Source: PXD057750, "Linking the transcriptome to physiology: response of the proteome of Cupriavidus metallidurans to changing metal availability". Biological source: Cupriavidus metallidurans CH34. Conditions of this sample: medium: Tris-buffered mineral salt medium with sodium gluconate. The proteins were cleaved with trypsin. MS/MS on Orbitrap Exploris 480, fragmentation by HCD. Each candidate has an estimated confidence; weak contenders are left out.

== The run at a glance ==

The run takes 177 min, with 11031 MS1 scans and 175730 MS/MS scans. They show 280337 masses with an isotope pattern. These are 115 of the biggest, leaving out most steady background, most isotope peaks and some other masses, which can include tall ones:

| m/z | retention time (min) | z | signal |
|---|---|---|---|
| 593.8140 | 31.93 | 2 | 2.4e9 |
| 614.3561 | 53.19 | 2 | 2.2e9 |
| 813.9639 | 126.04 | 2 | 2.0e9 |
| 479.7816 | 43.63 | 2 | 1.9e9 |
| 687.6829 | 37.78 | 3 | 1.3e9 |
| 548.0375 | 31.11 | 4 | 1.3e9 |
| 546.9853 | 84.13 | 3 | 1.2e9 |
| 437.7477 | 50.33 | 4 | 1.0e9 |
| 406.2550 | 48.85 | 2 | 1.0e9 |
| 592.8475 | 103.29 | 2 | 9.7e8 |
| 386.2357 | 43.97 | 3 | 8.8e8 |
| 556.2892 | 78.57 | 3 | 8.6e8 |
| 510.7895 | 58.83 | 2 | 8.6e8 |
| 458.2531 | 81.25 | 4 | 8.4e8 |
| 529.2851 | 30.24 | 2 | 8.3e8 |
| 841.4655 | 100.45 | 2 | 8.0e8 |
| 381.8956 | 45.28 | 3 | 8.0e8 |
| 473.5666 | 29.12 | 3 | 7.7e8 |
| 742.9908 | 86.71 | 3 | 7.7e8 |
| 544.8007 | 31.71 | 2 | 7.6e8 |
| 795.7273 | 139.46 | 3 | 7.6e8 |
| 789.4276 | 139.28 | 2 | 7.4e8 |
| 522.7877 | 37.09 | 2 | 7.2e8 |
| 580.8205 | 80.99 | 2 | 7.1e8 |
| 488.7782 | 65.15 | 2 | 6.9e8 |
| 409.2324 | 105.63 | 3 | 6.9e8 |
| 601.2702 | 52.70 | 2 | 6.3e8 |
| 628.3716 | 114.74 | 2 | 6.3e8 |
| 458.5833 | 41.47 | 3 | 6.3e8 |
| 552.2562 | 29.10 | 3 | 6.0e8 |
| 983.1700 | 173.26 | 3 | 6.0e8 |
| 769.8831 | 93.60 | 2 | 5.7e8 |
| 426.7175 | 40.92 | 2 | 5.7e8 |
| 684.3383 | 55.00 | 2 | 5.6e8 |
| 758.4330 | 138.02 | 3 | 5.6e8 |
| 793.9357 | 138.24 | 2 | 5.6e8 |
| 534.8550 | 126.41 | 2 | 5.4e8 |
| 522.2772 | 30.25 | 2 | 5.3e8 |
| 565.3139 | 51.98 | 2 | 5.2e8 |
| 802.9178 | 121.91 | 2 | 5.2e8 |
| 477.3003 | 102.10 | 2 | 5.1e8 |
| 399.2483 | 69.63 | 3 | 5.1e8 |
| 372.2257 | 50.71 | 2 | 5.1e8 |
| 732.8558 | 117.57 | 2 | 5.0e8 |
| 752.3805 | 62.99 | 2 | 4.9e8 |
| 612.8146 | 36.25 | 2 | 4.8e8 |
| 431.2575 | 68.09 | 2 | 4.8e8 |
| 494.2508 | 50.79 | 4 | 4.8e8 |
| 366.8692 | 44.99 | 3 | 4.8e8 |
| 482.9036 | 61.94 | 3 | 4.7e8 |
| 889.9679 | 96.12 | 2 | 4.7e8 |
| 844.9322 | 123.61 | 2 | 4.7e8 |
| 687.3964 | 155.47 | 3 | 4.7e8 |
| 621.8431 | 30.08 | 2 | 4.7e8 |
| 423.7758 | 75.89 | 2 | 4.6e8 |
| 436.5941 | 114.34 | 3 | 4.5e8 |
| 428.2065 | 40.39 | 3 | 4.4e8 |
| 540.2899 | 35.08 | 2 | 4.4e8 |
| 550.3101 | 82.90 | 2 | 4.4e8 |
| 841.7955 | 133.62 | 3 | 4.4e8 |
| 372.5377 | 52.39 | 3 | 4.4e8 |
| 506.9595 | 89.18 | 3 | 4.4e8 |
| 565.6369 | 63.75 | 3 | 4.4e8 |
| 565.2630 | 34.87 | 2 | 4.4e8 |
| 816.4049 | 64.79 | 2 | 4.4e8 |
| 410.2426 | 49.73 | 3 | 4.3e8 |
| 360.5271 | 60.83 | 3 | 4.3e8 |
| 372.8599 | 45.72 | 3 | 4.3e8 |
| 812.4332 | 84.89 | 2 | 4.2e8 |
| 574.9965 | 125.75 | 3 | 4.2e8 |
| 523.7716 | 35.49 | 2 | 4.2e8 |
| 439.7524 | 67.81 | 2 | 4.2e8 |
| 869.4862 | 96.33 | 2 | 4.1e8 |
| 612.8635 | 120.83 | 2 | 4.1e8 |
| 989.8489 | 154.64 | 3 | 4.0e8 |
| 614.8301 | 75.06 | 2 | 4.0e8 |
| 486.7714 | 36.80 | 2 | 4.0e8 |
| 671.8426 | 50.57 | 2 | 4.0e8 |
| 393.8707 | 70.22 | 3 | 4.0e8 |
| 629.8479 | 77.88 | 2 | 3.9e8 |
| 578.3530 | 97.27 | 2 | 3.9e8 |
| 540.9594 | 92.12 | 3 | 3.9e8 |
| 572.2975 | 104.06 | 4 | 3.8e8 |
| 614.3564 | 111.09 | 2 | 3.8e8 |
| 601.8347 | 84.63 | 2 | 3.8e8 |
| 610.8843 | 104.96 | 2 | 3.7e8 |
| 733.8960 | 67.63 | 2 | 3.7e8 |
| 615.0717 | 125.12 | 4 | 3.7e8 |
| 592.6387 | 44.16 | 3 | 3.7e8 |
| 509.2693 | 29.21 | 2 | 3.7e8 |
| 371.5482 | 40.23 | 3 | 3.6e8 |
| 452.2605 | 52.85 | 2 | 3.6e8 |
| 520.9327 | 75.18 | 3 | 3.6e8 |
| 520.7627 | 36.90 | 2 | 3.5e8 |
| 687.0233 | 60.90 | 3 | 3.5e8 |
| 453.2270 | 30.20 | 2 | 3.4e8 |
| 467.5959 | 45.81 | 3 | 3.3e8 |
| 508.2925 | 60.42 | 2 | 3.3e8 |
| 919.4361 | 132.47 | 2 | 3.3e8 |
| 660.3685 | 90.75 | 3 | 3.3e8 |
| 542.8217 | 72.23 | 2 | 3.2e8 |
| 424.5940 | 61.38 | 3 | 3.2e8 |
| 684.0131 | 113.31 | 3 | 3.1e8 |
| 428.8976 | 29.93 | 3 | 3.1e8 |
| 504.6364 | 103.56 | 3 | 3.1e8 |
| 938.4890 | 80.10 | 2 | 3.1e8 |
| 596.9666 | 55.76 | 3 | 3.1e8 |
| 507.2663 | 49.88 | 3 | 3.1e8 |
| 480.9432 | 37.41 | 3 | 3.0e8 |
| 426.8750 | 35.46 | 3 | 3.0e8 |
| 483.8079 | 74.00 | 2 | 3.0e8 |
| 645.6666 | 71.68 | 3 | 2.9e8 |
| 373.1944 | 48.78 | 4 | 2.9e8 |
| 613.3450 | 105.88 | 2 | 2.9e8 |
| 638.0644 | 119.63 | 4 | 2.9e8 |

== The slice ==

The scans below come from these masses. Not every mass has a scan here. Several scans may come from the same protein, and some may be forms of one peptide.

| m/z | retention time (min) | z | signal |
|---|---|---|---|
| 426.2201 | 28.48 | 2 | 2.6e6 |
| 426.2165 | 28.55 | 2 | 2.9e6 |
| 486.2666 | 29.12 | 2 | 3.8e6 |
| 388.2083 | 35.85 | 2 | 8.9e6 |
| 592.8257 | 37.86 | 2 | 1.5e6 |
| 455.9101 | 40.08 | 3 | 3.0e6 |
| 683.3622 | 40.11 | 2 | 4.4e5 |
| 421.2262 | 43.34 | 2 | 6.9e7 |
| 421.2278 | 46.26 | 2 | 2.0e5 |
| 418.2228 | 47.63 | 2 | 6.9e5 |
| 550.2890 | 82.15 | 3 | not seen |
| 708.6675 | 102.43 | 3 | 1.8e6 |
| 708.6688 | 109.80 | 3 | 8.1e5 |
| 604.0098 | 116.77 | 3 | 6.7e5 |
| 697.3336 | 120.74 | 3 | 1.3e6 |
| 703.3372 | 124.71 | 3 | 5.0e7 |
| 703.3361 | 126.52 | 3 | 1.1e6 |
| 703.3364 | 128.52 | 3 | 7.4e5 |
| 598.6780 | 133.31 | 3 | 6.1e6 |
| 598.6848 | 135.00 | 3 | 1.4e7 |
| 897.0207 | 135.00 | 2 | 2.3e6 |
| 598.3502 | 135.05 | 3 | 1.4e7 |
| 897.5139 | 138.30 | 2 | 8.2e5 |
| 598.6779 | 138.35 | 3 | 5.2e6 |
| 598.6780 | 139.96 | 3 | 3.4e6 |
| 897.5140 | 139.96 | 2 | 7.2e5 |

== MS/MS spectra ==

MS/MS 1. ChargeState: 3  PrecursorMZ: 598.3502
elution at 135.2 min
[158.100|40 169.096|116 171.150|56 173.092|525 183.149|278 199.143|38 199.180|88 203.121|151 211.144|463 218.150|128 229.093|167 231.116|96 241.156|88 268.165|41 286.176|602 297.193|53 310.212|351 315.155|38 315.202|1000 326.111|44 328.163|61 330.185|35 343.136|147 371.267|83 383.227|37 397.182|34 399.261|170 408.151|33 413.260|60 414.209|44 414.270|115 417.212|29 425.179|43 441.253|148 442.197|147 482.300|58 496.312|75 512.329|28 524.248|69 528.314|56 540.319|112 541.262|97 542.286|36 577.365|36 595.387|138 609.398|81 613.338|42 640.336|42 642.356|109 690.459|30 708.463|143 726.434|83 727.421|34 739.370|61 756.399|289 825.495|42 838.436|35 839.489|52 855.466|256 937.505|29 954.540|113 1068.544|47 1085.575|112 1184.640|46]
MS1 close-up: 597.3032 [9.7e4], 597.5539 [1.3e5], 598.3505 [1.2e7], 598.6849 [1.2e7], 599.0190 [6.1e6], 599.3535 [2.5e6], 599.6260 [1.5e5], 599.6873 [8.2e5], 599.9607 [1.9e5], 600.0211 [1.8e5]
What it could be:
1) TALIPLVMVVNNNVPAK | confident
Labelled peaks: 169.096 -> internal-PA, 171.150 -> internal-VV-CO, 173.092 -> b2, 183.149 -> internal-IP-CO, 199.143 -> internal-VV, 203.121 -> internal-VM-CO, 211.144 -> internal-IP, 218.150 -> y2, 229.093 -> internal-NN, 231.116 -> internal-VM, 268.165 -> b3-H2O, 286.176 -> b3, 297.193 -> y3-H2O, 310.212 -> internal-PLV, 315.202 -> y3, 328.163 -> internal-VNN, 330.185 -> internal-VMV, 343.136 -> internal-NNN, 371.267 -> a4, 399.261 -> b4, 414.270 -> y4, 441.253 -> internal-PLVM, 496.312 -> b5, 528.314 -> y5, 540.319 -> internal-PLVMV, 609.398 -> b6, 642.356 -> y6, 690.459 -> b7-H2O, 708.463 -> b7, 739.370 -> y7-NH3, 756.399 -> y7, 838.436 -> y8-NH3, 855.466 -> y8, 937.505 -> y9-NH3, 954.540 -> y9, 1068.544 -> y10-NH3, 1085.575 -> y10, 1184.640 -> y11

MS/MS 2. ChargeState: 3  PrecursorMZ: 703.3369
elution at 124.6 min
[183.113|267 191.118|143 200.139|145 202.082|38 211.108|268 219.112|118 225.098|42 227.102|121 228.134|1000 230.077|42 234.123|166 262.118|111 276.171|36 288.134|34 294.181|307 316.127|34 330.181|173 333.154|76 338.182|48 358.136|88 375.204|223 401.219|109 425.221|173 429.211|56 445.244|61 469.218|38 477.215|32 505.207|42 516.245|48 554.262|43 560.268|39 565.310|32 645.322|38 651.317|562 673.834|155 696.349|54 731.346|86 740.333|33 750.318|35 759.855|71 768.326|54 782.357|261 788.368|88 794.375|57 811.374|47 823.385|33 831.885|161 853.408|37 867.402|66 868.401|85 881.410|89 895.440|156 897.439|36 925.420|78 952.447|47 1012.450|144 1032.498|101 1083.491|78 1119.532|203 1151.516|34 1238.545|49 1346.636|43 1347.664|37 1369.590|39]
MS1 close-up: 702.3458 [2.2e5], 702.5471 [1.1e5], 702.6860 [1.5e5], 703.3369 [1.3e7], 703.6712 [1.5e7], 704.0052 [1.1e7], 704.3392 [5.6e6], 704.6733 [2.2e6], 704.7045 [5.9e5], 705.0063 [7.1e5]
What it could be:
1) LNFASGGN(deam)GGISHLMPEMFK | confident
Labelled peaks: 191.118 -> internal-FA-CO, 200.139 -> a2, 202.082 -> internal-SGG, 211.108 -> b2-NH3, 219.112 -> internal-FA, 225.098 -> internal-SH, 227.102 -> internal-PE, 228.134 -> b2, 230.077 -> internal-GGN(deam), 234.123 -> internal-NF-CO, 262.118 -> internal-NF, 276.171 -> y2-H2O, 294.181 -> y2, 333.154 -> internal-NFA, 338.182 -> internal-ISH, 375.204 -> b3, 425.221 -> y3, 429.211 -> b4-NH3, 516.245 -> b5-NH3, 554.262 -> y4, 560.268 -> y9^2, 645.322 -> y11^2, 651.317 -> y5, 673.834 -> y12^2, 731.346 -> y13^2, 759.855 -> y14^2, 782.357 -> y6, 788.368 -> y15^2, 831.885 -> y16^2, 867.402 -> y17^2, 895.440 -> y7, 1032.498 -> y8, 1119.532 -> y9

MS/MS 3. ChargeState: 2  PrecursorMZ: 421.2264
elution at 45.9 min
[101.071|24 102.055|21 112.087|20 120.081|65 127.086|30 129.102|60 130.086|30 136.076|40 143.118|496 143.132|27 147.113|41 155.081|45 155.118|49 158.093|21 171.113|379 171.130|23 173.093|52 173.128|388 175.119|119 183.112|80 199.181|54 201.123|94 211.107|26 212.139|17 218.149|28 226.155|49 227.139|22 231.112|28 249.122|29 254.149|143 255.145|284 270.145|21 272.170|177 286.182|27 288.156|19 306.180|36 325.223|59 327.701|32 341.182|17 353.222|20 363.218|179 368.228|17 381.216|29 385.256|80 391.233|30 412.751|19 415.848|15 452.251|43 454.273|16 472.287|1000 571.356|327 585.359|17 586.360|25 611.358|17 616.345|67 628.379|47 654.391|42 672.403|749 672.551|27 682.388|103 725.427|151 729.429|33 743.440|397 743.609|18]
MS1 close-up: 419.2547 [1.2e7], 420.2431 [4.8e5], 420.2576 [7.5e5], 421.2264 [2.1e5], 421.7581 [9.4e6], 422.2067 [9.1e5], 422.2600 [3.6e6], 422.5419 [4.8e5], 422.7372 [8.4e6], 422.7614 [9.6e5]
What it could be:
1) EFIAYAK | fairly confident
Labelled peaks: 102.055 -> a1, 120.081 -> immonium F, 129.102 -> y1-H2O, 130.086 -> y1-NH3, 136.076 -> immonium Y, 147.113 -> y1, 201.123 -> y2-NH3, 218.149 -> y2, 249.122 -> a2, 381.216 -> y3, 452.251 -> y4

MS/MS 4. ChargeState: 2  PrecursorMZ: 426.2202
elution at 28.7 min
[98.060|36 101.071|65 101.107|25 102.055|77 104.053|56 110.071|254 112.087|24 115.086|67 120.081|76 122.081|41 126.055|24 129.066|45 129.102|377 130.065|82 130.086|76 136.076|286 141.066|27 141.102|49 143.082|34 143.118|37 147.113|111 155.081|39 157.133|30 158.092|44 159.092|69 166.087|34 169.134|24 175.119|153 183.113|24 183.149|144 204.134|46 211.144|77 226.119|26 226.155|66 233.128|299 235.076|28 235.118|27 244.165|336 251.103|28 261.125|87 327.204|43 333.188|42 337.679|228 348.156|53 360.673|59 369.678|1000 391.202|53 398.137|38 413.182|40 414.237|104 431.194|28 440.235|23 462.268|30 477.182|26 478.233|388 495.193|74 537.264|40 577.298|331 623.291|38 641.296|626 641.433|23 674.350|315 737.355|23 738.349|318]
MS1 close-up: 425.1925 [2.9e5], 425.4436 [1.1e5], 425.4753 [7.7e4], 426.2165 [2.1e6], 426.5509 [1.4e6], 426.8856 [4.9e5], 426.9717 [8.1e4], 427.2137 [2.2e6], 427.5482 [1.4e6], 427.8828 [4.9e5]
What it could be:
1) LPYSM(ox)PK | confident
Labelled peaks: 101.107 -> immonium K, 104.053 -> immonium M, 129.102 -> y1-H2O, 130.086 -> y1-NH3, 136.076 -> immonium Y, 147.113 -> y1, 183.149 -> a2, 211.144 -> b2, 226.155 -> y2-H2O, 233.128 -> internal-PY-CO, 235.076 -> internal-SM(ox), 244.165 -> y2, 251.103 -> internal-YS, 261.125 -> internal-PY, 327.204 -> y3-CH4SO, 337.679 -> y6-CH4SO^2, 348.156 -> internal-PYS, 360.673 -> y6-H2O^2, 369.678 -> y6^2, 391.202 -> y3, 398.137 -> internal-YSM(ox), 414.237 -> y4-CH4SO, 478.233 -> y4, 495.193 -> internal-PYSM(ox), 577.298 -> y5-CH4SO, 623.291 -> y5-H2O, 641.296 -> y5, 674.350 -> y6-CH4SO, 738.349 -> y6

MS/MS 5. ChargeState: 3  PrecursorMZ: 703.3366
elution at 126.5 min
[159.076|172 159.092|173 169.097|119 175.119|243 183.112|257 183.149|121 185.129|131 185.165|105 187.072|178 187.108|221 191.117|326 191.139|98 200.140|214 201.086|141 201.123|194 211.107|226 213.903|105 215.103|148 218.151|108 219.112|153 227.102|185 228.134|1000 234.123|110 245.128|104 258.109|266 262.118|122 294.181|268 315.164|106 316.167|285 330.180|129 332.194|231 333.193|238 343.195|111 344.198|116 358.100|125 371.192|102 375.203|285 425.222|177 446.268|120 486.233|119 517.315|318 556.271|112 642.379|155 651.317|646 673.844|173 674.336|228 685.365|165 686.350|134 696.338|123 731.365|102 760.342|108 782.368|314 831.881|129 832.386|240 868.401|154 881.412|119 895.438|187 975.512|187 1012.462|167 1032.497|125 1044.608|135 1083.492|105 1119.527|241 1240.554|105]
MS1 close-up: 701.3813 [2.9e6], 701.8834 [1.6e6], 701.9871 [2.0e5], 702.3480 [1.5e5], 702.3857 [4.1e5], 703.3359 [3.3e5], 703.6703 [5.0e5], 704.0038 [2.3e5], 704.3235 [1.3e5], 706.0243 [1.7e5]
Same precursor as scan 2, but 2 min later. Recurring here: scan 2's y3, y5, y6, y7, y8, y9, y12^2 and y16^2.
What it could be:
1) LNFASGGN(deam)GGISHLMPEMFK | fairly confident
Labelled peaks: 200.140 -> a2, 211.107 -> b2-NH3, 228.134 -> b2, 294.181 -> y2, 315.164 -> internal-GGIS, 375.203 -> b3, 425.222 -> y3, 651.317 -> y5, 673.844 -> y12^2, 782.368 -> y6, 831.881 -> y16^2, 832.386 -> y16^2 13C, 895.438 -> y7, 1032.497 -> y8, 1119.527 -> y9

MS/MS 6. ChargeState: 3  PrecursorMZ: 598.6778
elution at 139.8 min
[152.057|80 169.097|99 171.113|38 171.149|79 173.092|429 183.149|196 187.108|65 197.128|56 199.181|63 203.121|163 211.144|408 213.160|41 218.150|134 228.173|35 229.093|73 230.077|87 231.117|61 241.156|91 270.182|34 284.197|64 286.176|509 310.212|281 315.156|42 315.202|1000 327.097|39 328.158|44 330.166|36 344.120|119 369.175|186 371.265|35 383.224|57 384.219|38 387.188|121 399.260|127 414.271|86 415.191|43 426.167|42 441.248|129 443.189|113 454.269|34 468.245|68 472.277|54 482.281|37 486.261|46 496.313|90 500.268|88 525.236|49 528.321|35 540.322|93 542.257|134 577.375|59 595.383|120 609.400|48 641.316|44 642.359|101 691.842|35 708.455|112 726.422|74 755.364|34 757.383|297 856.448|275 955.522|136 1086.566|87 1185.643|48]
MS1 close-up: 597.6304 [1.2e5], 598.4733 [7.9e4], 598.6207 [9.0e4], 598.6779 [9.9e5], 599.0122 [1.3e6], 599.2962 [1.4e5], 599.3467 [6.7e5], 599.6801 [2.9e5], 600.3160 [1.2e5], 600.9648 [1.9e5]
Relative to scan 1, the neutral mass is about 0.98 Da heavier. Shared peaks include scan 1's b3, b4, b5, b6, y2, y3, y4 and y6. Shifted by that mass: scan 1's y7 to 757.383, y8 to 856.448, y9 to 955.522, y10 to 1086.566.
What it could be:
1) TALIPLVMVVN(deam)NNVPAK | fairly confident
Labelled peaks: 169.097 -> internal-PA, 173.092 -> b2, 183.149 -> internal-IP-CO, 197.128 -> internal-VP, 203.121 -> internal-VM-CO, 211.144 -> internal-IP, 213.160 -> internal-LV, 218.150 -> y2, 229.093 -> internal-NN, 230.077 -> internal-N(deam)N, 231.117 -> internal-VM, 286.176 -> b3, 310.212 -> internal-PLV, 315.202 -> y3, 344.120 -> internal-N(deam)NN, 371.265 -> a4, 399.260 -> b4, 414.271 -> y4, 443.189 -> internal-VN(deam)NN, 496.313 -> b5, 540.322 -> internal-PLVMV, 609.400 -> b6, 642.359 -> y6, 757.383 -> y7, 856.448 -> y8, 955.522 -> y9, 1086.566 -> y10

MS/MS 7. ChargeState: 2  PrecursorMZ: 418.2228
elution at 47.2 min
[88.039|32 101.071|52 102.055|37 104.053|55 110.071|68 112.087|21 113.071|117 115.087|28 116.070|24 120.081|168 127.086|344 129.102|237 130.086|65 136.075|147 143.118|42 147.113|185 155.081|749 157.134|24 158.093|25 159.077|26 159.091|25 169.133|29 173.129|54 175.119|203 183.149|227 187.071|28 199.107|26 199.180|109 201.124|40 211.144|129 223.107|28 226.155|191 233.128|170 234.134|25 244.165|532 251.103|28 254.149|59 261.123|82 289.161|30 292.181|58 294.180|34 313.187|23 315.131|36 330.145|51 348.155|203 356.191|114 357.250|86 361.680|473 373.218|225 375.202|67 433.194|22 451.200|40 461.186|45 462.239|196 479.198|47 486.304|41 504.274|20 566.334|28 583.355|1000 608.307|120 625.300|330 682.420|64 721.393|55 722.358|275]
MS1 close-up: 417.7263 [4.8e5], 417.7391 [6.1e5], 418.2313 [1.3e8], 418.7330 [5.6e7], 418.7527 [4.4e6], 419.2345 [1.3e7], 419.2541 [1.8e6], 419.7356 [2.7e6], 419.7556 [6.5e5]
Against scan 4, this peptide measures about 15.99 Da lighter. Recurring here: scan 4's b2, y1 and y2. Moved by the same mass, divided by the ion's charge: that scan's y3 to 375.202, y4 to 462.239, y5 to 625.300, y6 to 722.358, y6^2 to 361.680.
What it could be:
1) LPYSMPK | confident
Labelled peaks: 104.053 -> immonium M, 129.102 -> y1-H2O, 130.086 -> y1-NH3, 136.075 -> immonium Y, 147.113 -> y1, 183.149 -> a2, 211.144 -> b2, 223.107 -> y4-NH3^2, 226.155 -> y2-H2O, 244.165 -> y2, 330.145 -> internal-PYS-H2O, 348.155 -> internal-PYS, 361.680 -> y6^2, 375.202 -> y3, 462.239 -> y4, 479.198 -> internal-PYSM, 625.300 -> y5, 722.358 -> y6

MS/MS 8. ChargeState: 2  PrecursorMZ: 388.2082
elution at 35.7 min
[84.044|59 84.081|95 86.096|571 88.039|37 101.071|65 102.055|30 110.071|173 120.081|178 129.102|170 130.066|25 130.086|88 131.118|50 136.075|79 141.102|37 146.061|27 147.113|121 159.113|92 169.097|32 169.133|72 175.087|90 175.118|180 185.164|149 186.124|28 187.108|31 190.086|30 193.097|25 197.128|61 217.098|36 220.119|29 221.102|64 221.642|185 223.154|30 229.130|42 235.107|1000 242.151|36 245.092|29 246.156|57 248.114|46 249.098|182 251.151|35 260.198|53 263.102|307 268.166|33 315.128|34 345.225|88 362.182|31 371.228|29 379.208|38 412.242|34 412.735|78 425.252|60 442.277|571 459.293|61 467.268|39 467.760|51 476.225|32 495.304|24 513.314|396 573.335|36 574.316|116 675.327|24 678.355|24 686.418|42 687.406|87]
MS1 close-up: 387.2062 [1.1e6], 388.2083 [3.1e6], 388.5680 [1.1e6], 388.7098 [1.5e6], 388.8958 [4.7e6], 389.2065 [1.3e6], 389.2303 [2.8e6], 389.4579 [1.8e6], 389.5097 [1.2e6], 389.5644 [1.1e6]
What it could be:
1) DFAPVAR | confident
Labelled peaks: 88.039 -> a1, 120.081 -> immonium F, 141.102 -> internal-AP-CO, 169.097 -> internal-AP, 169.133 -> internal-PV-CO, 175.118 -> y1, 197.128 -> internal-PV, 221.642 -> y4^2, 229.130 -> y2-NH3, 235.107 -> a2, 245.092 -> b2-H2O, 246.156 -> y2, 263.102 -> b2, 268.166 -> internal-APV, 345.225 -> y3, 425.252 -> y4-NH3, 442.277 -> y4, 513.314 -> y5

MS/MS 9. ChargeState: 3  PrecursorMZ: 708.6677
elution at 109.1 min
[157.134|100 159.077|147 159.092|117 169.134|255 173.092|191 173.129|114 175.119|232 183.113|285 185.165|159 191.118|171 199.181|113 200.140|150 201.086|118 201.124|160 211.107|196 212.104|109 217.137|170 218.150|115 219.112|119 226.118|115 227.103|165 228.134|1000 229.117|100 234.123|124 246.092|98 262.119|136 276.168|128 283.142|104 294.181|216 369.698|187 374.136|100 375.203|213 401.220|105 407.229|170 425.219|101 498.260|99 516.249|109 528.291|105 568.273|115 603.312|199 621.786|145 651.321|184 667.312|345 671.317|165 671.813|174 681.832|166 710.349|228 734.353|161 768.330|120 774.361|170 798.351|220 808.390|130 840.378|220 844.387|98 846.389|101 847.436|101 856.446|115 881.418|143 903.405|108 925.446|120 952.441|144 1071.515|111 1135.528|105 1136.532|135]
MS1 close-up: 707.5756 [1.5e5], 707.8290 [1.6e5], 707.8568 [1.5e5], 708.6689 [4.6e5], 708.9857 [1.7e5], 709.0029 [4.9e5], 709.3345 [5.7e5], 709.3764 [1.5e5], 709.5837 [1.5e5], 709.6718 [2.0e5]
Against scan 2, the neutral mass is about 15.99 Da heavier. Recurring here: scan 2's b2, b3 and y2. Shifted by that mass, divided by the ion's charge: that scan's y5 to 667.312, y6 to 798.351, y9 to 1135.528, y9^2 to 568.273, y12^2 to 681.832.
What it could be:
1) LNFASGGN(deam)GGISHLMPEM(ox)FK | leaning
Labelled peaks: 200.140 -> a2, 211.107 -> b2-NH3, 228.134 -> b2, 276.168 -> y2-H2O, 294.181 -> y2, 374.136 -> internal-PEM(ox), 375.203 -> b3, 516.249 -> b5-NH3, 568.273 -> y9^2, 603.312 -> y5-CH4SO, 667.312 -> y5, 681.832 -> y12^2, 734.353 -> y6-CH4SO, 798.351 -> y6, 847.436 -> y7-CH4SO, 1135.528 -> y9, 1136.532 -> y9 13C

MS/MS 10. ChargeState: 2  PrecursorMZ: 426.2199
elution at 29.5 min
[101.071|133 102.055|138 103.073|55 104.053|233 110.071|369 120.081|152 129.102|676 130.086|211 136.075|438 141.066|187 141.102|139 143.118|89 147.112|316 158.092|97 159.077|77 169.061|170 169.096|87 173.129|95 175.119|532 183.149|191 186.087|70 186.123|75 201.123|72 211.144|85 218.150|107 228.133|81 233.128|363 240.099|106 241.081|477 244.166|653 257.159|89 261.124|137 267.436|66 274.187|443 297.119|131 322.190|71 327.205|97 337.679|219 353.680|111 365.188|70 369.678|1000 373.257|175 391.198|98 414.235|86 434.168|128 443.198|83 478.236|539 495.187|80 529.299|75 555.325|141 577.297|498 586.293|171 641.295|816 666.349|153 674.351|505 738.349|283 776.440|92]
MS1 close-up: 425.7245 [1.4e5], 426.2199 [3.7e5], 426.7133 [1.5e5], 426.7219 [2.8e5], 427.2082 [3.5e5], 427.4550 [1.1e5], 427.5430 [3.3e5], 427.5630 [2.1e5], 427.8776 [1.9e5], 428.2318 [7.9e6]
Same precursor as scan 4. The peaks in common include that scan's b2, y1, y2, y3, y4, y5, y6 and y6^2.
What it could be:
1) LPYSM(ox)PK | confident
Labelled peaks: 104.053 -> immonium M, 129.102 -> y1-H2O, 130.086 -> y1-NH3, 136.075 -> immonium Y, 147.112 -> y1, 183.149 -> a2, 211.144 -> b2, 244.166 -> y2, 327.205 -> y3-CH4SO, 337.679 -> y6-CH4SO^2, 369.678 -> y6^2, 391.198 -> y3, 414.235 -> y4-CH4SO, 478.236 -> y4, 495.187 -> internal-PYSM(ox), 577.297 -> y5-CH4SO, 641.295 -> y5, 674.351 -> y6-CH4SO, 738.349 -> y6

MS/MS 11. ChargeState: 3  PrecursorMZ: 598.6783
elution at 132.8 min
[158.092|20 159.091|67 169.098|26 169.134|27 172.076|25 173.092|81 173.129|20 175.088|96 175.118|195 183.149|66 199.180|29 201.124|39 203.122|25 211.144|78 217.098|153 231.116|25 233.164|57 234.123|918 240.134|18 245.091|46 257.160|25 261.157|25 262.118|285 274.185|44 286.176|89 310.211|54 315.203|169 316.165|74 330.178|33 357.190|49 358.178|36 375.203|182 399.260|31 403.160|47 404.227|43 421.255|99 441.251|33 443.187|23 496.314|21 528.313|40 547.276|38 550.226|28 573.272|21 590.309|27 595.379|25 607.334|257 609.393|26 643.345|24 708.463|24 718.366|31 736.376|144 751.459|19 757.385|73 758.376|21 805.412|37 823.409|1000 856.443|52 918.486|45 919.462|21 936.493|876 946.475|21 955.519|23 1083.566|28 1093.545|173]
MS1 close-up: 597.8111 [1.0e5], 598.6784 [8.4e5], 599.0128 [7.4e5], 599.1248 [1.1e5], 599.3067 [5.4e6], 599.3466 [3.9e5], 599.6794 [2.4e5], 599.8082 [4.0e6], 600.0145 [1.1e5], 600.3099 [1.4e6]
The same precursor as scan 6, but 7 min earlier. A modification may sit on another residue here, which would move the fragments between the two sites. The peaks in common include that scan's b3, b4, b5, b6, y3, y7, y8 and y9.
What it could be:
1) TALIPLVMVVNN(deam)NVPAK | leaning
2) TALIPLVMVVN(deam)NNVPAK | doubtful
Labelled peaks for the leading candidate: 173.092 -> b2, 201.124 -> y2-NH3, 286.176 -> b3, 315.203 -> y3, 399.260 -> b4, 496.314 -> b5, 528.313 -> y5, 609.393 -> b6, 643.345 -> y6, 708.463 -> b7, 757.385 -> y7, 856.443 -> y8, 955.519 -> y9

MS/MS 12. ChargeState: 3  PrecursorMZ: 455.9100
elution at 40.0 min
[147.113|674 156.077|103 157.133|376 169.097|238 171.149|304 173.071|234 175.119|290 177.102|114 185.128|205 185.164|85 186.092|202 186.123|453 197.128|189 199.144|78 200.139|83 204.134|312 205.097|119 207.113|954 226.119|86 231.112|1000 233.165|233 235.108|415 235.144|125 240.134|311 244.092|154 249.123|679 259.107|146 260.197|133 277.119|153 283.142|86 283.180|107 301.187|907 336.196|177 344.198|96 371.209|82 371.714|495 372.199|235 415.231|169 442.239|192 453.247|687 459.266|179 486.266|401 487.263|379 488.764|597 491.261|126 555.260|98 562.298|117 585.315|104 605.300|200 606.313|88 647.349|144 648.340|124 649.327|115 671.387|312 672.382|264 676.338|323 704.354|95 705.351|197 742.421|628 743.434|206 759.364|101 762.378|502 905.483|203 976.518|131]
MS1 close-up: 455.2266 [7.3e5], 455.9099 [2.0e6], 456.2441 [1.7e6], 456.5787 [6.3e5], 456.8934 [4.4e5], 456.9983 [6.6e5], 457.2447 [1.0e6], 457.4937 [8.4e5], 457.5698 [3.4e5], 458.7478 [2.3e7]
Compared with scan 3, the neutral mass is about 524.27 Da heavier. Recurring here: scan 3's y1. Moved by the same mass: that scan's y2 to 742.421 (y7 here), y3 to 905.483 (y8 here), y4 to 976.518 (y9 here).
What it could be:
1) EFIAYAK(cam)ANPGK | fairly confident
Labelled peaks: 147.113 -> y1, 186.123 -> y2-H2O, 204.134 -> y2, 249.123 -> a2, 259.107 -> b2-H2O, 277.119 -> b2, 283.142 -> internal-ANP, 301.187 -> y3, 336.196 -> y6^2, 371.714 -> y7^2, 415.231 -> y4, 442.239 -> internal-AK(cam)AN, 453.247 -> y8^2, 486.266 -> y5, 488.764 -> y9^2, 491.261 -> internal-AYAK(cam), 671.387 -> y6, 742.421 -> y7, 905.483 -> y8, 976.518 -> y9

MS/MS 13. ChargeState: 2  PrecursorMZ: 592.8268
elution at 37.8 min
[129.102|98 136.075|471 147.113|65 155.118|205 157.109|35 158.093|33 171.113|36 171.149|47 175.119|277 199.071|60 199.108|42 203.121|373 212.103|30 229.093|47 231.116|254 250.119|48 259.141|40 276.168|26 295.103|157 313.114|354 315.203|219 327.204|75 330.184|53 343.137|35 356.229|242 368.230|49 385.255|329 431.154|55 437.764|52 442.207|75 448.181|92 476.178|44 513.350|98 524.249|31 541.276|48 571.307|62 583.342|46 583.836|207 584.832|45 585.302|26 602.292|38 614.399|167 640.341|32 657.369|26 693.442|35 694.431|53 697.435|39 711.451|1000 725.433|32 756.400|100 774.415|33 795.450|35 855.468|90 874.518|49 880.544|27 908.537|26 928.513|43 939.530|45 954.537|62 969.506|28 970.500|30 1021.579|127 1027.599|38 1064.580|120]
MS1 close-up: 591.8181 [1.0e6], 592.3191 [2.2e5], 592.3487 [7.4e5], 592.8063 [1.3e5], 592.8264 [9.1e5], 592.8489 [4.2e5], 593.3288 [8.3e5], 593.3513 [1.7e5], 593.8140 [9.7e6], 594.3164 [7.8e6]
Compared with scan 1, the neutral mass is about 608.39 Da lighter. Recurring here: that scan's y3, y7, y8 and y9.
What it could be:
1) VMVVNNNVPAK | confident
Labelled peaks: 129.102 -> y1-H2O, 147.113 -> y1, 203.121 -> a2, 231.116 -> b2, 315.203 -> y3, 330.184 -> b3, 756.400 -> y7, 855.468 -> y8, 954.537 -> y9

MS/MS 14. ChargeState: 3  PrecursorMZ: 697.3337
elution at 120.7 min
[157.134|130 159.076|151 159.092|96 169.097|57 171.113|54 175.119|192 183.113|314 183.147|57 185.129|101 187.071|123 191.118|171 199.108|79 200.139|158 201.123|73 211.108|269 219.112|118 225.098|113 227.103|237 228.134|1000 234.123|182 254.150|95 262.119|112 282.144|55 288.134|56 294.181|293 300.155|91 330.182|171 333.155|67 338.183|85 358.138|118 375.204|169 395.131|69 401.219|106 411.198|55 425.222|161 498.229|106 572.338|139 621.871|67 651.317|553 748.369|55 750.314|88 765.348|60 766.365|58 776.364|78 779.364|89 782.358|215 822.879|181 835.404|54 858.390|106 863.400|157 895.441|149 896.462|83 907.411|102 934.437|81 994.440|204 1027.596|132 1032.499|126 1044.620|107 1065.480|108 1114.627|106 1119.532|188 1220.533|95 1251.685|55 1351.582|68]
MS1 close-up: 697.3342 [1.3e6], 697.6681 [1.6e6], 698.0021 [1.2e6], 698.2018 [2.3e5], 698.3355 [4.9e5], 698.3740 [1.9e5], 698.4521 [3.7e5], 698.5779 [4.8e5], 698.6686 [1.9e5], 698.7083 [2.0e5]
Compared with scan 5, this peptide measures about 18.01 Da lighter. Recurring here: that scan's b3, y2, y3, y5, y6, y7, y8 and y9. Moved by the same mass, divided by the ion's charge: scan 5's y16^2 to 822.879.
What it could be:
1) LNFASGGN(-nh3)GGISHLMPEMFK | leaning
Labelled peaks: 159.076 -> internal-AS, 171.113 -> internal-GI, 183.113 -> internal-IS-H2O, 191.118 -> internal-FA-CO, 199.108 -> internal-PE-CO, 200.139 -> a2, 201.123 -> internal-IS, 211.108 -> b2-NH3, 219.112 -> internal-FA, 225.098 -> internal-SH, 227.103 -> internal-PE, 228.134 -> b2, 234.123 -> internal-NF-CO, 262.119 -> internal-NF, 294.181 -> y2, 333.155 -> internal-NFA, 338.183 -> internal-ISH, 375.204 -> b3, 425.222 -> y3, 651.317 -> y5, 779.364 -> y15^2, 782.358 -> y6, 822.879 -> y16^2, 895.441 -> y7, 1032.499 -> y8, 1119.532 -> y9

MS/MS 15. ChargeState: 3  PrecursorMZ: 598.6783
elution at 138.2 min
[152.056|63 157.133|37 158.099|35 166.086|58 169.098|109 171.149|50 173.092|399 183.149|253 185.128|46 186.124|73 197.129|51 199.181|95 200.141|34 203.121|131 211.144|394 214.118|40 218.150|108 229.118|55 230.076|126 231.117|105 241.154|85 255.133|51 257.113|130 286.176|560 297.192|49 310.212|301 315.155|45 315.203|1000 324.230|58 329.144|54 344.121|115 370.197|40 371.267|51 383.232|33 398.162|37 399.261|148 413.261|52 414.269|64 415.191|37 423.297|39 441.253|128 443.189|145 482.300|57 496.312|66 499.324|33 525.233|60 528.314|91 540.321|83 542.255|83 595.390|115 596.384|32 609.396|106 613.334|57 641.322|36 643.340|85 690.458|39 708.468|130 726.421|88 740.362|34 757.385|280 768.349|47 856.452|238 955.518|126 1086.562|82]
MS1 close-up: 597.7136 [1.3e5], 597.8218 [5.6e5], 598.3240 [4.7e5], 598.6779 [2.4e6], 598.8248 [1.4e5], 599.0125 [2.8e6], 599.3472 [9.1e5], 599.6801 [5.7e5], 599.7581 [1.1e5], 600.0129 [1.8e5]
Same precursor as scan 6, but 2 min earlier. A modification may sit on another residue here, which would move the fragments between the two sites. The peaks in common include that scan's b6, y2, y3, y4, y7, y8, y9 and y10.
What it could be:
1) TALIPLVMVVNN(deam)NVPAK | fairly confident
Labelled peaks: 157.133 -> internal-AL-CO, 169.098 -> internal-PA, 173.092 -> b2, 183.149 -> internal-IP-CO, 185.128 -> internal-AL, 186.124 -> internal-VN-CO, 197.129 -> internal-VP, 200.141 -> y2-H2O, 203.121 -> internal-VM-CO, 211.144 -> internal-IP, 214.118 -> internal-VN, 218.150 -> y2, 230.076 -> internal-NN(deam), 231.117 -> internal-VM, 286.176 -> b3, 297.192 -> y3-H2O, 310.212 -> internal-PLV, 315.203 -> y3, 324.230 -> internal-LIP, 329.144 -> internal-VNN(deam), 344.121 -> internal-NN(deam)N, 371.267 -> a4, 399.261 -> b4, 414.269 -> y4, 423.297 -> internal-IPLV, 441.253 -> internal-PLVM, 443.189 -> internal-VNN(deam)N, 496.312 -> b5, 528.314 -> y5, 540.321 -> internal-PLVMV, 609.396 -> b6, 643.340 -> y6, 690.458 -> b7-H2O, 708.468 -> b7, 740.362 -> y7-NH3, 757.385 -> y7, 856.452 -> y8, 955.518 -> y9, 1086.562 -> y10

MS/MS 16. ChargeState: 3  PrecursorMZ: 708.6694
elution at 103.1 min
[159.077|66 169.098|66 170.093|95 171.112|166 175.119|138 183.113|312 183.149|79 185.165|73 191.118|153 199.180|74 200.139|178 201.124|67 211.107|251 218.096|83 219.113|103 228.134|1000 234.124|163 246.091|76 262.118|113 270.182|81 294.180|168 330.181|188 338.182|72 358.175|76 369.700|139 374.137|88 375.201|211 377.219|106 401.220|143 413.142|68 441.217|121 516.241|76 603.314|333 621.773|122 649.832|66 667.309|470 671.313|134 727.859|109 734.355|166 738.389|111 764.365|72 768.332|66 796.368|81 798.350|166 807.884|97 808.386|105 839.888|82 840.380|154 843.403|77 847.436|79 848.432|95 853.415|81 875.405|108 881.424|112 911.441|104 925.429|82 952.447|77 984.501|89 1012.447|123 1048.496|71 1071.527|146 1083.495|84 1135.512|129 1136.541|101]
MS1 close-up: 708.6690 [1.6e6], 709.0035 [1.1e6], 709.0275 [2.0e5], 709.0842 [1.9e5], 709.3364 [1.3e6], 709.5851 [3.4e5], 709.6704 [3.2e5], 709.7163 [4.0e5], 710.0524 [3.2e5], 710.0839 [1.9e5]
Relative to scan 2, this peptide measures about 16.00 Da heavier. The peaks in common include scan 2's b2, b3 and y2. Shifted by that mass: that scan's y3 to 441.217, y5 to 667.309, y6 to 798.350, y7 to 911.441, y8 to 1048.496.
What it could be:
1) LNFASGGN(deam)GGISHLMPEM(ox)FK | fairly confident
Labelled peaks: 200.139 -> a2, 211.107 -> b2-NH3, 228.134 -> b2, 294.180 -> y2, 338.182 -> internal-ISH, 358.175 -> b3-NH3, 374.137 -> internal-PEM(ox), 375.201 -> b3, 377.219 -> y3-CH4SO, 441.217 -> y3, 516.241 -> b5-NH3, 603.314 -> y5-CH4SO, 667.309 -> y5, 734.355 -> y6-CH4SO, 764.365 -> y15-CH4SO^2, 796.368 -> y15^2, 798.350 -> y6, 807.884 -> y16-CH4SO^2, 808.386 -> y16-CH4SO^2 13C, 839.888 -> y16^2, 843.403 -> y17-CH4SO^2, 847.436 -> y7-CH4SO, 875.405 -> y17^2, 911.441 -> y7, 984.501 -> y8-CH4SO, 1048.496 -> y8, 1071.527 -> y9-CH4SO, 1135.512 -> y9

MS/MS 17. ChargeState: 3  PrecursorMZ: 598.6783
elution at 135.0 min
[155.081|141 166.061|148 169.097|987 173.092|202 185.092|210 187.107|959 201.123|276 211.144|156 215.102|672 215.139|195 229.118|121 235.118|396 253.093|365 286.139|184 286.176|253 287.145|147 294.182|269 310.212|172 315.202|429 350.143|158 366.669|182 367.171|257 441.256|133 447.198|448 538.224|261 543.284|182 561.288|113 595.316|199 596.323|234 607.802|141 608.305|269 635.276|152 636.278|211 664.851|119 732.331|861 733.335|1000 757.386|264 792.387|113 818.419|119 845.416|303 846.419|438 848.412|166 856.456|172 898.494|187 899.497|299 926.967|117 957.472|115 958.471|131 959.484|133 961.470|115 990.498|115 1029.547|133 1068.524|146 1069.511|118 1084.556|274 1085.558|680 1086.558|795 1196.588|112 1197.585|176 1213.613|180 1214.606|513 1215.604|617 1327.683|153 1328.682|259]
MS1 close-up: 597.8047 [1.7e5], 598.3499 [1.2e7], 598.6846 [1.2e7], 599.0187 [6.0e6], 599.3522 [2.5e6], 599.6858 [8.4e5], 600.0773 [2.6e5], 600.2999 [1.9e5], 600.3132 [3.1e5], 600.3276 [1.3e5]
What it could be:
1) TALIPLVMVVN(deam)NNVPAK | doubtful
2) TALIPLVMVVNN(deam)NVPAK | doubtful
3) TALIPLVMVVNNN(deam)VPAK | doubtful
Labelled peaks for the leading candidate: 155.081 -> b2-H2O, 173.092 -> b2, 201.123 -> y2-NH3, 286.176 -> b3, 315.202 -> y3, 757.386 -> y7, 856.456 -> y8, 1086.558 -> y10

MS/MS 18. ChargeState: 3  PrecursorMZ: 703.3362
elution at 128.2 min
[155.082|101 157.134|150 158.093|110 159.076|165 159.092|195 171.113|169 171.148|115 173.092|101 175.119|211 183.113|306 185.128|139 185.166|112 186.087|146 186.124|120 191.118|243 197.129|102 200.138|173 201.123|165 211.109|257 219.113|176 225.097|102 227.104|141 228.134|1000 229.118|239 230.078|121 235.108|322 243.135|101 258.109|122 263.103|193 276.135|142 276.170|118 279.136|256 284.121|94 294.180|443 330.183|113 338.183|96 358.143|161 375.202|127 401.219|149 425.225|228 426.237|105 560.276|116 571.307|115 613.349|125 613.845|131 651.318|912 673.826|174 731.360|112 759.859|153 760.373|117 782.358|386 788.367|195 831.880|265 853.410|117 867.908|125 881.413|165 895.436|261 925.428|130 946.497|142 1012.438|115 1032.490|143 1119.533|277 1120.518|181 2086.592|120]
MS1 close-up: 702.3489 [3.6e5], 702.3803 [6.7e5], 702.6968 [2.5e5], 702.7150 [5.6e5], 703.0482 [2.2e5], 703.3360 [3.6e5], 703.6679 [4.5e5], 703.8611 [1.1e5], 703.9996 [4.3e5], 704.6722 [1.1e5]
Same precursor as scan 5, but 2 min later. Shared peaks include scan 5's y2, y3, y5, y6, y7, y8, y9 and y16^2.
What it could be:
1) LNFASGGN(deam)GGISHLMPEMFK | fairly confident
Labelled peaks: 159.076 -> internal-AS, 171.113 -> internal-GI, 183.113 -> internal-IS-H2O, 191.118 -> internal-FA-CO, 200.138 -> a2, 201.123 -> internal-IS, 211.109 -> b2-NH3, 219.113 -> internal-FA, 225.097 -> internal-SH, 227.104 -> internal-PE, 228.134 -> b2, 230.078 -> internal-GGN(deam), 276.170 -> y2-H2O, 294.180 -> y2, 338.183 -> internal-ISH, 358.143 -> internal-MPE, 375.202 -> b3, 425.225 -> y3, 560.276 -> y9^2, 651.318 -> y5, 673.826 -> y12^2, 759.859 -> y14^2, 782.358 -> y6, 788.367 -> y15^2, 831.880 -> y16^2, 895.436 -> y7, 1032.490 -> y8, 1119.533 -> y9

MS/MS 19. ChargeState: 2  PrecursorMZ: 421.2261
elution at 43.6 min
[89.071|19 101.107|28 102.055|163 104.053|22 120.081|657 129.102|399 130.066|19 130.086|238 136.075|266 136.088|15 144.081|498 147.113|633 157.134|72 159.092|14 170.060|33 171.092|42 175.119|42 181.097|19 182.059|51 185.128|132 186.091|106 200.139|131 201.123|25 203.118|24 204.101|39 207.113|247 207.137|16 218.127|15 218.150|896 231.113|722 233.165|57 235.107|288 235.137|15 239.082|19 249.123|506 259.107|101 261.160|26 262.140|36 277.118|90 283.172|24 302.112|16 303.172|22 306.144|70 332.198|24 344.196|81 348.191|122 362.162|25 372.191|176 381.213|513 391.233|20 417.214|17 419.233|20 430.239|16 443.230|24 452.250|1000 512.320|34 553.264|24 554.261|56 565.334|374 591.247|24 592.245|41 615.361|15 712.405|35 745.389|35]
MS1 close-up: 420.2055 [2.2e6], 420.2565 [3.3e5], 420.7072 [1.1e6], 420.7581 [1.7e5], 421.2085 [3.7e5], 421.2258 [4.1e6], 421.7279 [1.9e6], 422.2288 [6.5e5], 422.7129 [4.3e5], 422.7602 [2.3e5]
The same precursor as scan 3, but 2 min earlier. The peaks in common include scan 3's y1, y2, y3 and y4.
What it could be:
1) EFIAYAK | confident
Labelled peaks: 101.107 -> immonium K, 102.055 -> a1, 120.081 -> immonium F, 129.102 -> y1-H2O, 130.086 -> y1-NH3, 136.075 -> immonium Y, 147.113 -> y1, 157.134 -> internal-IA-CO, 185.128 -> internal-IA, 200.139 -> y2-H2O, 201.123 -> y2-NH3, 207.113 -> internal-AY-CO, 218.150 -> y2, 233.165 -> internal-FI-CO, 235.107 -> internal-AY, 249.123 -> a2, 259.107 -> b2-H2O, 261.160 -> internal-FI, 277.118 -> b2, 283.172 -> y5^2, 306.144 -> internal-AYA, 332.198 -> internal-FIA, 348.191 -> y6-NH3^2, 372.191 -> b3-H2O, 381.213 -> y3, 443.230 -> b4-H2O, 452.250 -> y4, 565.334 -> y5, 712.405 -> y6

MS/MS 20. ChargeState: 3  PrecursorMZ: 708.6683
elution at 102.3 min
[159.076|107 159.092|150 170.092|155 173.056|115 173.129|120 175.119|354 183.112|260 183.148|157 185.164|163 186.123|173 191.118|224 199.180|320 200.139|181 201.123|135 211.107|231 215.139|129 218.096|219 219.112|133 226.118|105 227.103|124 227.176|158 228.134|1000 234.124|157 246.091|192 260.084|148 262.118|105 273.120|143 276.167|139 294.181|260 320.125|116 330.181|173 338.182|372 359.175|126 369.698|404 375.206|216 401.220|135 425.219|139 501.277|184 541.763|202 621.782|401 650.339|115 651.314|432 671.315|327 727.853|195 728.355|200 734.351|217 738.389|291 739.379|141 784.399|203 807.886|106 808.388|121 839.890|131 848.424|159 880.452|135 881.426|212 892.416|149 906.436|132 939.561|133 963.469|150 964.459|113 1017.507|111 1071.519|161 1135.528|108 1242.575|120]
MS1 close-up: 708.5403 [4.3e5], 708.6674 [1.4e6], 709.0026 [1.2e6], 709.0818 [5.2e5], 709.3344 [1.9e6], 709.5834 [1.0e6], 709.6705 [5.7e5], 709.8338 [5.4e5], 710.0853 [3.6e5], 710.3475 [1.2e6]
Same precursor as scan 16. A modification may sit on another residue here, which would move the fragments between the two sites. Shared peaks include scan 16's b2, b3, y2, y9 and y16^2.
What it could be:
1) LNFASGGN(deam)GGISHLM(ox)PEMFK | leaning
Labelled peaks: 200.139 -> a2, 211.107 -> b2-NH3, 228.134 -> b2, 273.120 -> internal-ASGG, 294.181 -> y2, 338.182 -> internal-ISH, 375.206 -> b3, 425.219 -> y3, 651.314 -> y5, 734.351 -> y6-CH4SO, 807.886 -> y16-CH4SO^2, 808.388 -> y16-CH4SO^2 13C, 839.890 -> y16^2, 1135.528 -> y9

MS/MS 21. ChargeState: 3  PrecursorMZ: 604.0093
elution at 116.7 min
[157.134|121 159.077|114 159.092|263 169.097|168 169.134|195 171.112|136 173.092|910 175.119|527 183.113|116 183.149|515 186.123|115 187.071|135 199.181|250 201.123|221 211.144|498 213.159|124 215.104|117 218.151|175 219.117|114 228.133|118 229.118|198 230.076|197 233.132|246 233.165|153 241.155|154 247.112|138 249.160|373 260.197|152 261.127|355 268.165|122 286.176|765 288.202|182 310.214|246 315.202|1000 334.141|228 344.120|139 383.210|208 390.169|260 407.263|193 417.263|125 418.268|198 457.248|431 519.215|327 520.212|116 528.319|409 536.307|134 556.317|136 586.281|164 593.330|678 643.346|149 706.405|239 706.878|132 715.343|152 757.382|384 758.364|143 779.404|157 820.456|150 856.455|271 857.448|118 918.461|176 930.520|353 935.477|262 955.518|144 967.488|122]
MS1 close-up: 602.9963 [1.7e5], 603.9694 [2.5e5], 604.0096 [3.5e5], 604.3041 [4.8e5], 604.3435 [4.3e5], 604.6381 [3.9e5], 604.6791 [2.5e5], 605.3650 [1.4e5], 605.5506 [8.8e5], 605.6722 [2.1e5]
Relative to scan 15, the neutral mass is about 15.99 Da heavier. Shared peaks include that scan's b3, y2, y3, y5, y6, y7, y8 and y9.
What it could be:
1) TALIPLVM(ox)VVNN(deam)NVPAK | fairly confident
2) TALIPLVM(ox)VVNNN(deam)VPAK | doubtful
Labelled peaks for the leading candidate: 173.092 -> b2, 201.123 -> y2-NH3, 218.151 -> y2, 268.165 -> b3-H2O, 286.176 -> b3, 310.214 -> internal-PLV, 315.202 -> y3, 344.120 -> internal-NN(deam)N, 457.248 -> internal-PLVM(ox), 528.319 -> y5, 556.317 -> internal-PLVM(ox)V, 643.346 -> y6, 757.382 -> y7, 856.455 -> y8, 955.518 -> y9

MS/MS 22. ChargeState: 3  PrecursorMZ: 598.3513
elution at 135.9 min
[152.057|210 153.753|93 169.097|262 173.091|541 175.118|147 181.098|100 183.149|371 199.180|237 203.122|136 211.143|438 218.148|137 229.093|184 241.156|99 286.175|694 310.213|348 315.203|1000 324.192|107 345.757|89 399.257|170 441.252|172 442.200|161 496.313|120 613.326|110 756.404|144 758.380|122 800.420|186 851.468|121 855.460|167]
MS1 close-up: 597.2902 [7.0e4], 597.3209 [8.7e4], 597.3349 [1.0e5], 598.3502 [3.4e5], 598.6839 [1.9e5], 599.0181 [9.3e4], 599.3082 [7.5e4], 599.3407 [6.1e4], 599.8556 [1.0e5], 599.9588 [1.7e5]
Same precursor as scan 1. Shared peaks include scan 1's b2, b3, b4, b5, y2, y3, y7 and y8.
What it could be:
1) TALIPLVMVVNNNVPAK | confident
Labelled peaks: 169.097 -> internal-PA, 173.091 -> b2, 183.149 -> internal-IP-CO, 211.143 -> internal-IP, 218.148 -> y2, 229.093 -> internal-NN, 286.175 -> b3, 310.213 -> internal-PLV, 315.203 -> y3, 399.257 -> b4, 441.252 -> internal-PLVM, 442.200 -> internal-VNNN, 496.313 -> b5, 756.404 -> y7, 855.460 -> y8

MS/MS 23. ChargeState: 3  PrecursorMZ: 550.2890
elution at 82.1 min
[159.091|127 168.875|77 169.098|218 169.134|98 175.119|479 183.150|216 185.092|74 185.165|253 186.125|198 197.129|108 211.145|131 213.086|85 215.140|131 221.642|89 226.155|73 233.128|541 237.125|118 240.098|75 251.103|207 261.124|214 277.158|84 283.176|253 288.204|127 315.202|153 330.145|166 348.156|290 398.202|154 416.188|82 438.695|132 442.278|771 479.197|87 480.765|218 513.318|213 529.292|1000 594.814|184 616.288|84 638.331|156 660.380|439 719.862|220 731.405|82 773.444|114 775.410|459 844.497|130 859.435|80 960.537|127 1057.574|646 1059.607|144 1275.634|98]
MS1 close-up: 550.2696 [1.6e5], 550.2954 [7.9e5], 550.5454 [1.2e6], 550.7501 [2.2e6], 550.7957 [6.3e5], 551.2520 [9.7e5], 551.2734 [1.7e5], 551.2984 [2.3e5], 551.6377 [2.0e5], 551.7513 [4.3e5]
Relative to scan 7, this peptide measures about 813.41 Da heavier. Shared peaks include that scan's b2. Moved by the same mass: that scan's y1 to 960.537 (y8 here), y2 to 1057.574 (y9 here), y4 to 1275.634 (y11 here).
What it could be:
1) LPYSMPK(cam)DFAPVAR | fairly confident
Labelled peaks: 169.098 -> internal-AP, 169.134 -> internal-PV-CO, 175.119 -> y1, 183.150 -> a2, 197.129 -> internal-PV, 211.145 -> b2, 221.642 -> y4^2, 233.128 -> internal-PY-CO, 251.103 -> internal-YS, 261.124 -> internal-PY, 283.176 -> internal-PK(cam), 330.145 -> internal-PYS-H2O, 348.156 -> internal-PYS, 398.202 -> internal-PK(cam)D, 442.278 -> y4, 479.197 -> internal-PYSM, 480.765 -> y8^2, 513.318 -> y5, 529.292 -> y9^2, 594.814 -> y10^2, 638.331 -> y11^2, 660.380 -> y6, 719.862 -> y12^2, 775.410 -> y7, 960.537 -> y8, 1057.574 -> y9, 1275.634 -> y11

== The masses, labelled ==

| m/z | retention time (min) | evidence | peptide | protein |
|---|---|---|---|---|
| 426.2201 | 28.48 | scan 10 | LPYSM(ox)PK | bug |
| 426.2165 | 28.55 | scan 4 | LPYSM(ox)PK | bug |
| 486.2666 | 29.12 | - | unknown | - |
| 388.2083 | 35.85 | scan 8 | DFAPVAR | bug |
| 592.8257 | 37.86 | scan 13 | VMVVNNNVPAK | bug |
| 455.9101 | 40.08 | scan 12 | EFIAYAK(cam)ANPGK | bug |
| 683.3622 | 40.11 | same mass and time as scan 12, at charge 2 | EFIAYAK(cam)ANPGK | bug |
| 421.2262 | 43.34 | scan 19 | EFIAYAK | bug |
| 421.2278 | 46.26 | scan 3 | EFIAYAK | bug |
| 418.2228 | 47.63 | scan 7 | LPYSMPK | bug |
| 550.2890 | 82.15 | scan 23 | LPYSMPK(cam)DFAPVAR | bug |
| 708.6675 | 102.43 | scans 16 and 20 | LNFASGGN(deam)GGISHLMPEM(ox)FK | bug |
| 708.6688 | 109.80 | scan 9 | LNFASGGN(deam)GGISHLMPEM(ox)FK (uncertain) | bug, if the peptide is right |
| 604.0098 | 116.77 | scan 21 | TALIPLVM(ox)VVNN(deam)NVPAK (site uncertain) | bug |
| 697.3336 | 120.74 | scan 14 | LNFASGGN(-nh3)GGISHLMPEMFK (uncertain) | bug, if the peptide is right |
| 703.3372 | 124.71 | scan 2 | LNFASGGN(deam)GGISHLMPEMFK | bug |
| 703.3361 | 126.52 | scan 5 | LNFASGGN(deam)GGISHLMPEMFK | bug |
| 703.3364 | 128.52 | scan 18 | LNFASGGN(deam)GGISHLMPEMFK | bug |
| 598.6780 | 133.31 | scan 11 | TALIPLVMVVNN(deam)NVPAK (site uncertain) | bug |
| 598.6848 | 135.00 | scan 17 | TALIPLVMVVN(deam)NNVPAK (only a guess) | bug, if the peptide is right |
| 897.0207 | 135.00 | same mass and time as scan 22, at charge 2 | TALIPLVMVVNNNVPAK | bug |
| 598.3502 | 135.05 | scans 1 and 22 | TALIPLVMVVNNNVPAK | bug |
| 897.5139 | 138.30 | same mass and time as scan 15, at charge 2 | TALIPLVMVVNN(deam)NVPAK | bug |
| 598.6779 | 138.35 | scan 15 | TALIPLVMVVNN(deam)NVPAK | bug |
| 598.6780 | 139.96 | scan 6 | TALIPLVMVVN(deam)NNVPAK | bug |
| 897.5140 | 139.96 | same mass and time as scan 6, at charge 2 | TALIPLVMVVN(deam)NNVPAK | bug |

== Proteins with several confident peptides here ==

- Scans 1, 2, 3, 4, 5, 6, 7, 8, 10, 11, 12, 13, 15, 16, 18, 19, 21, 22 and 23: 8 peptides of Extra-cytoplasmatic solute receptor (bug, Q1LFC4). These scans cover residues 137-167 and 171-202 of its 353 residues. Scans 9, 14, 17 and 20 may belong here too.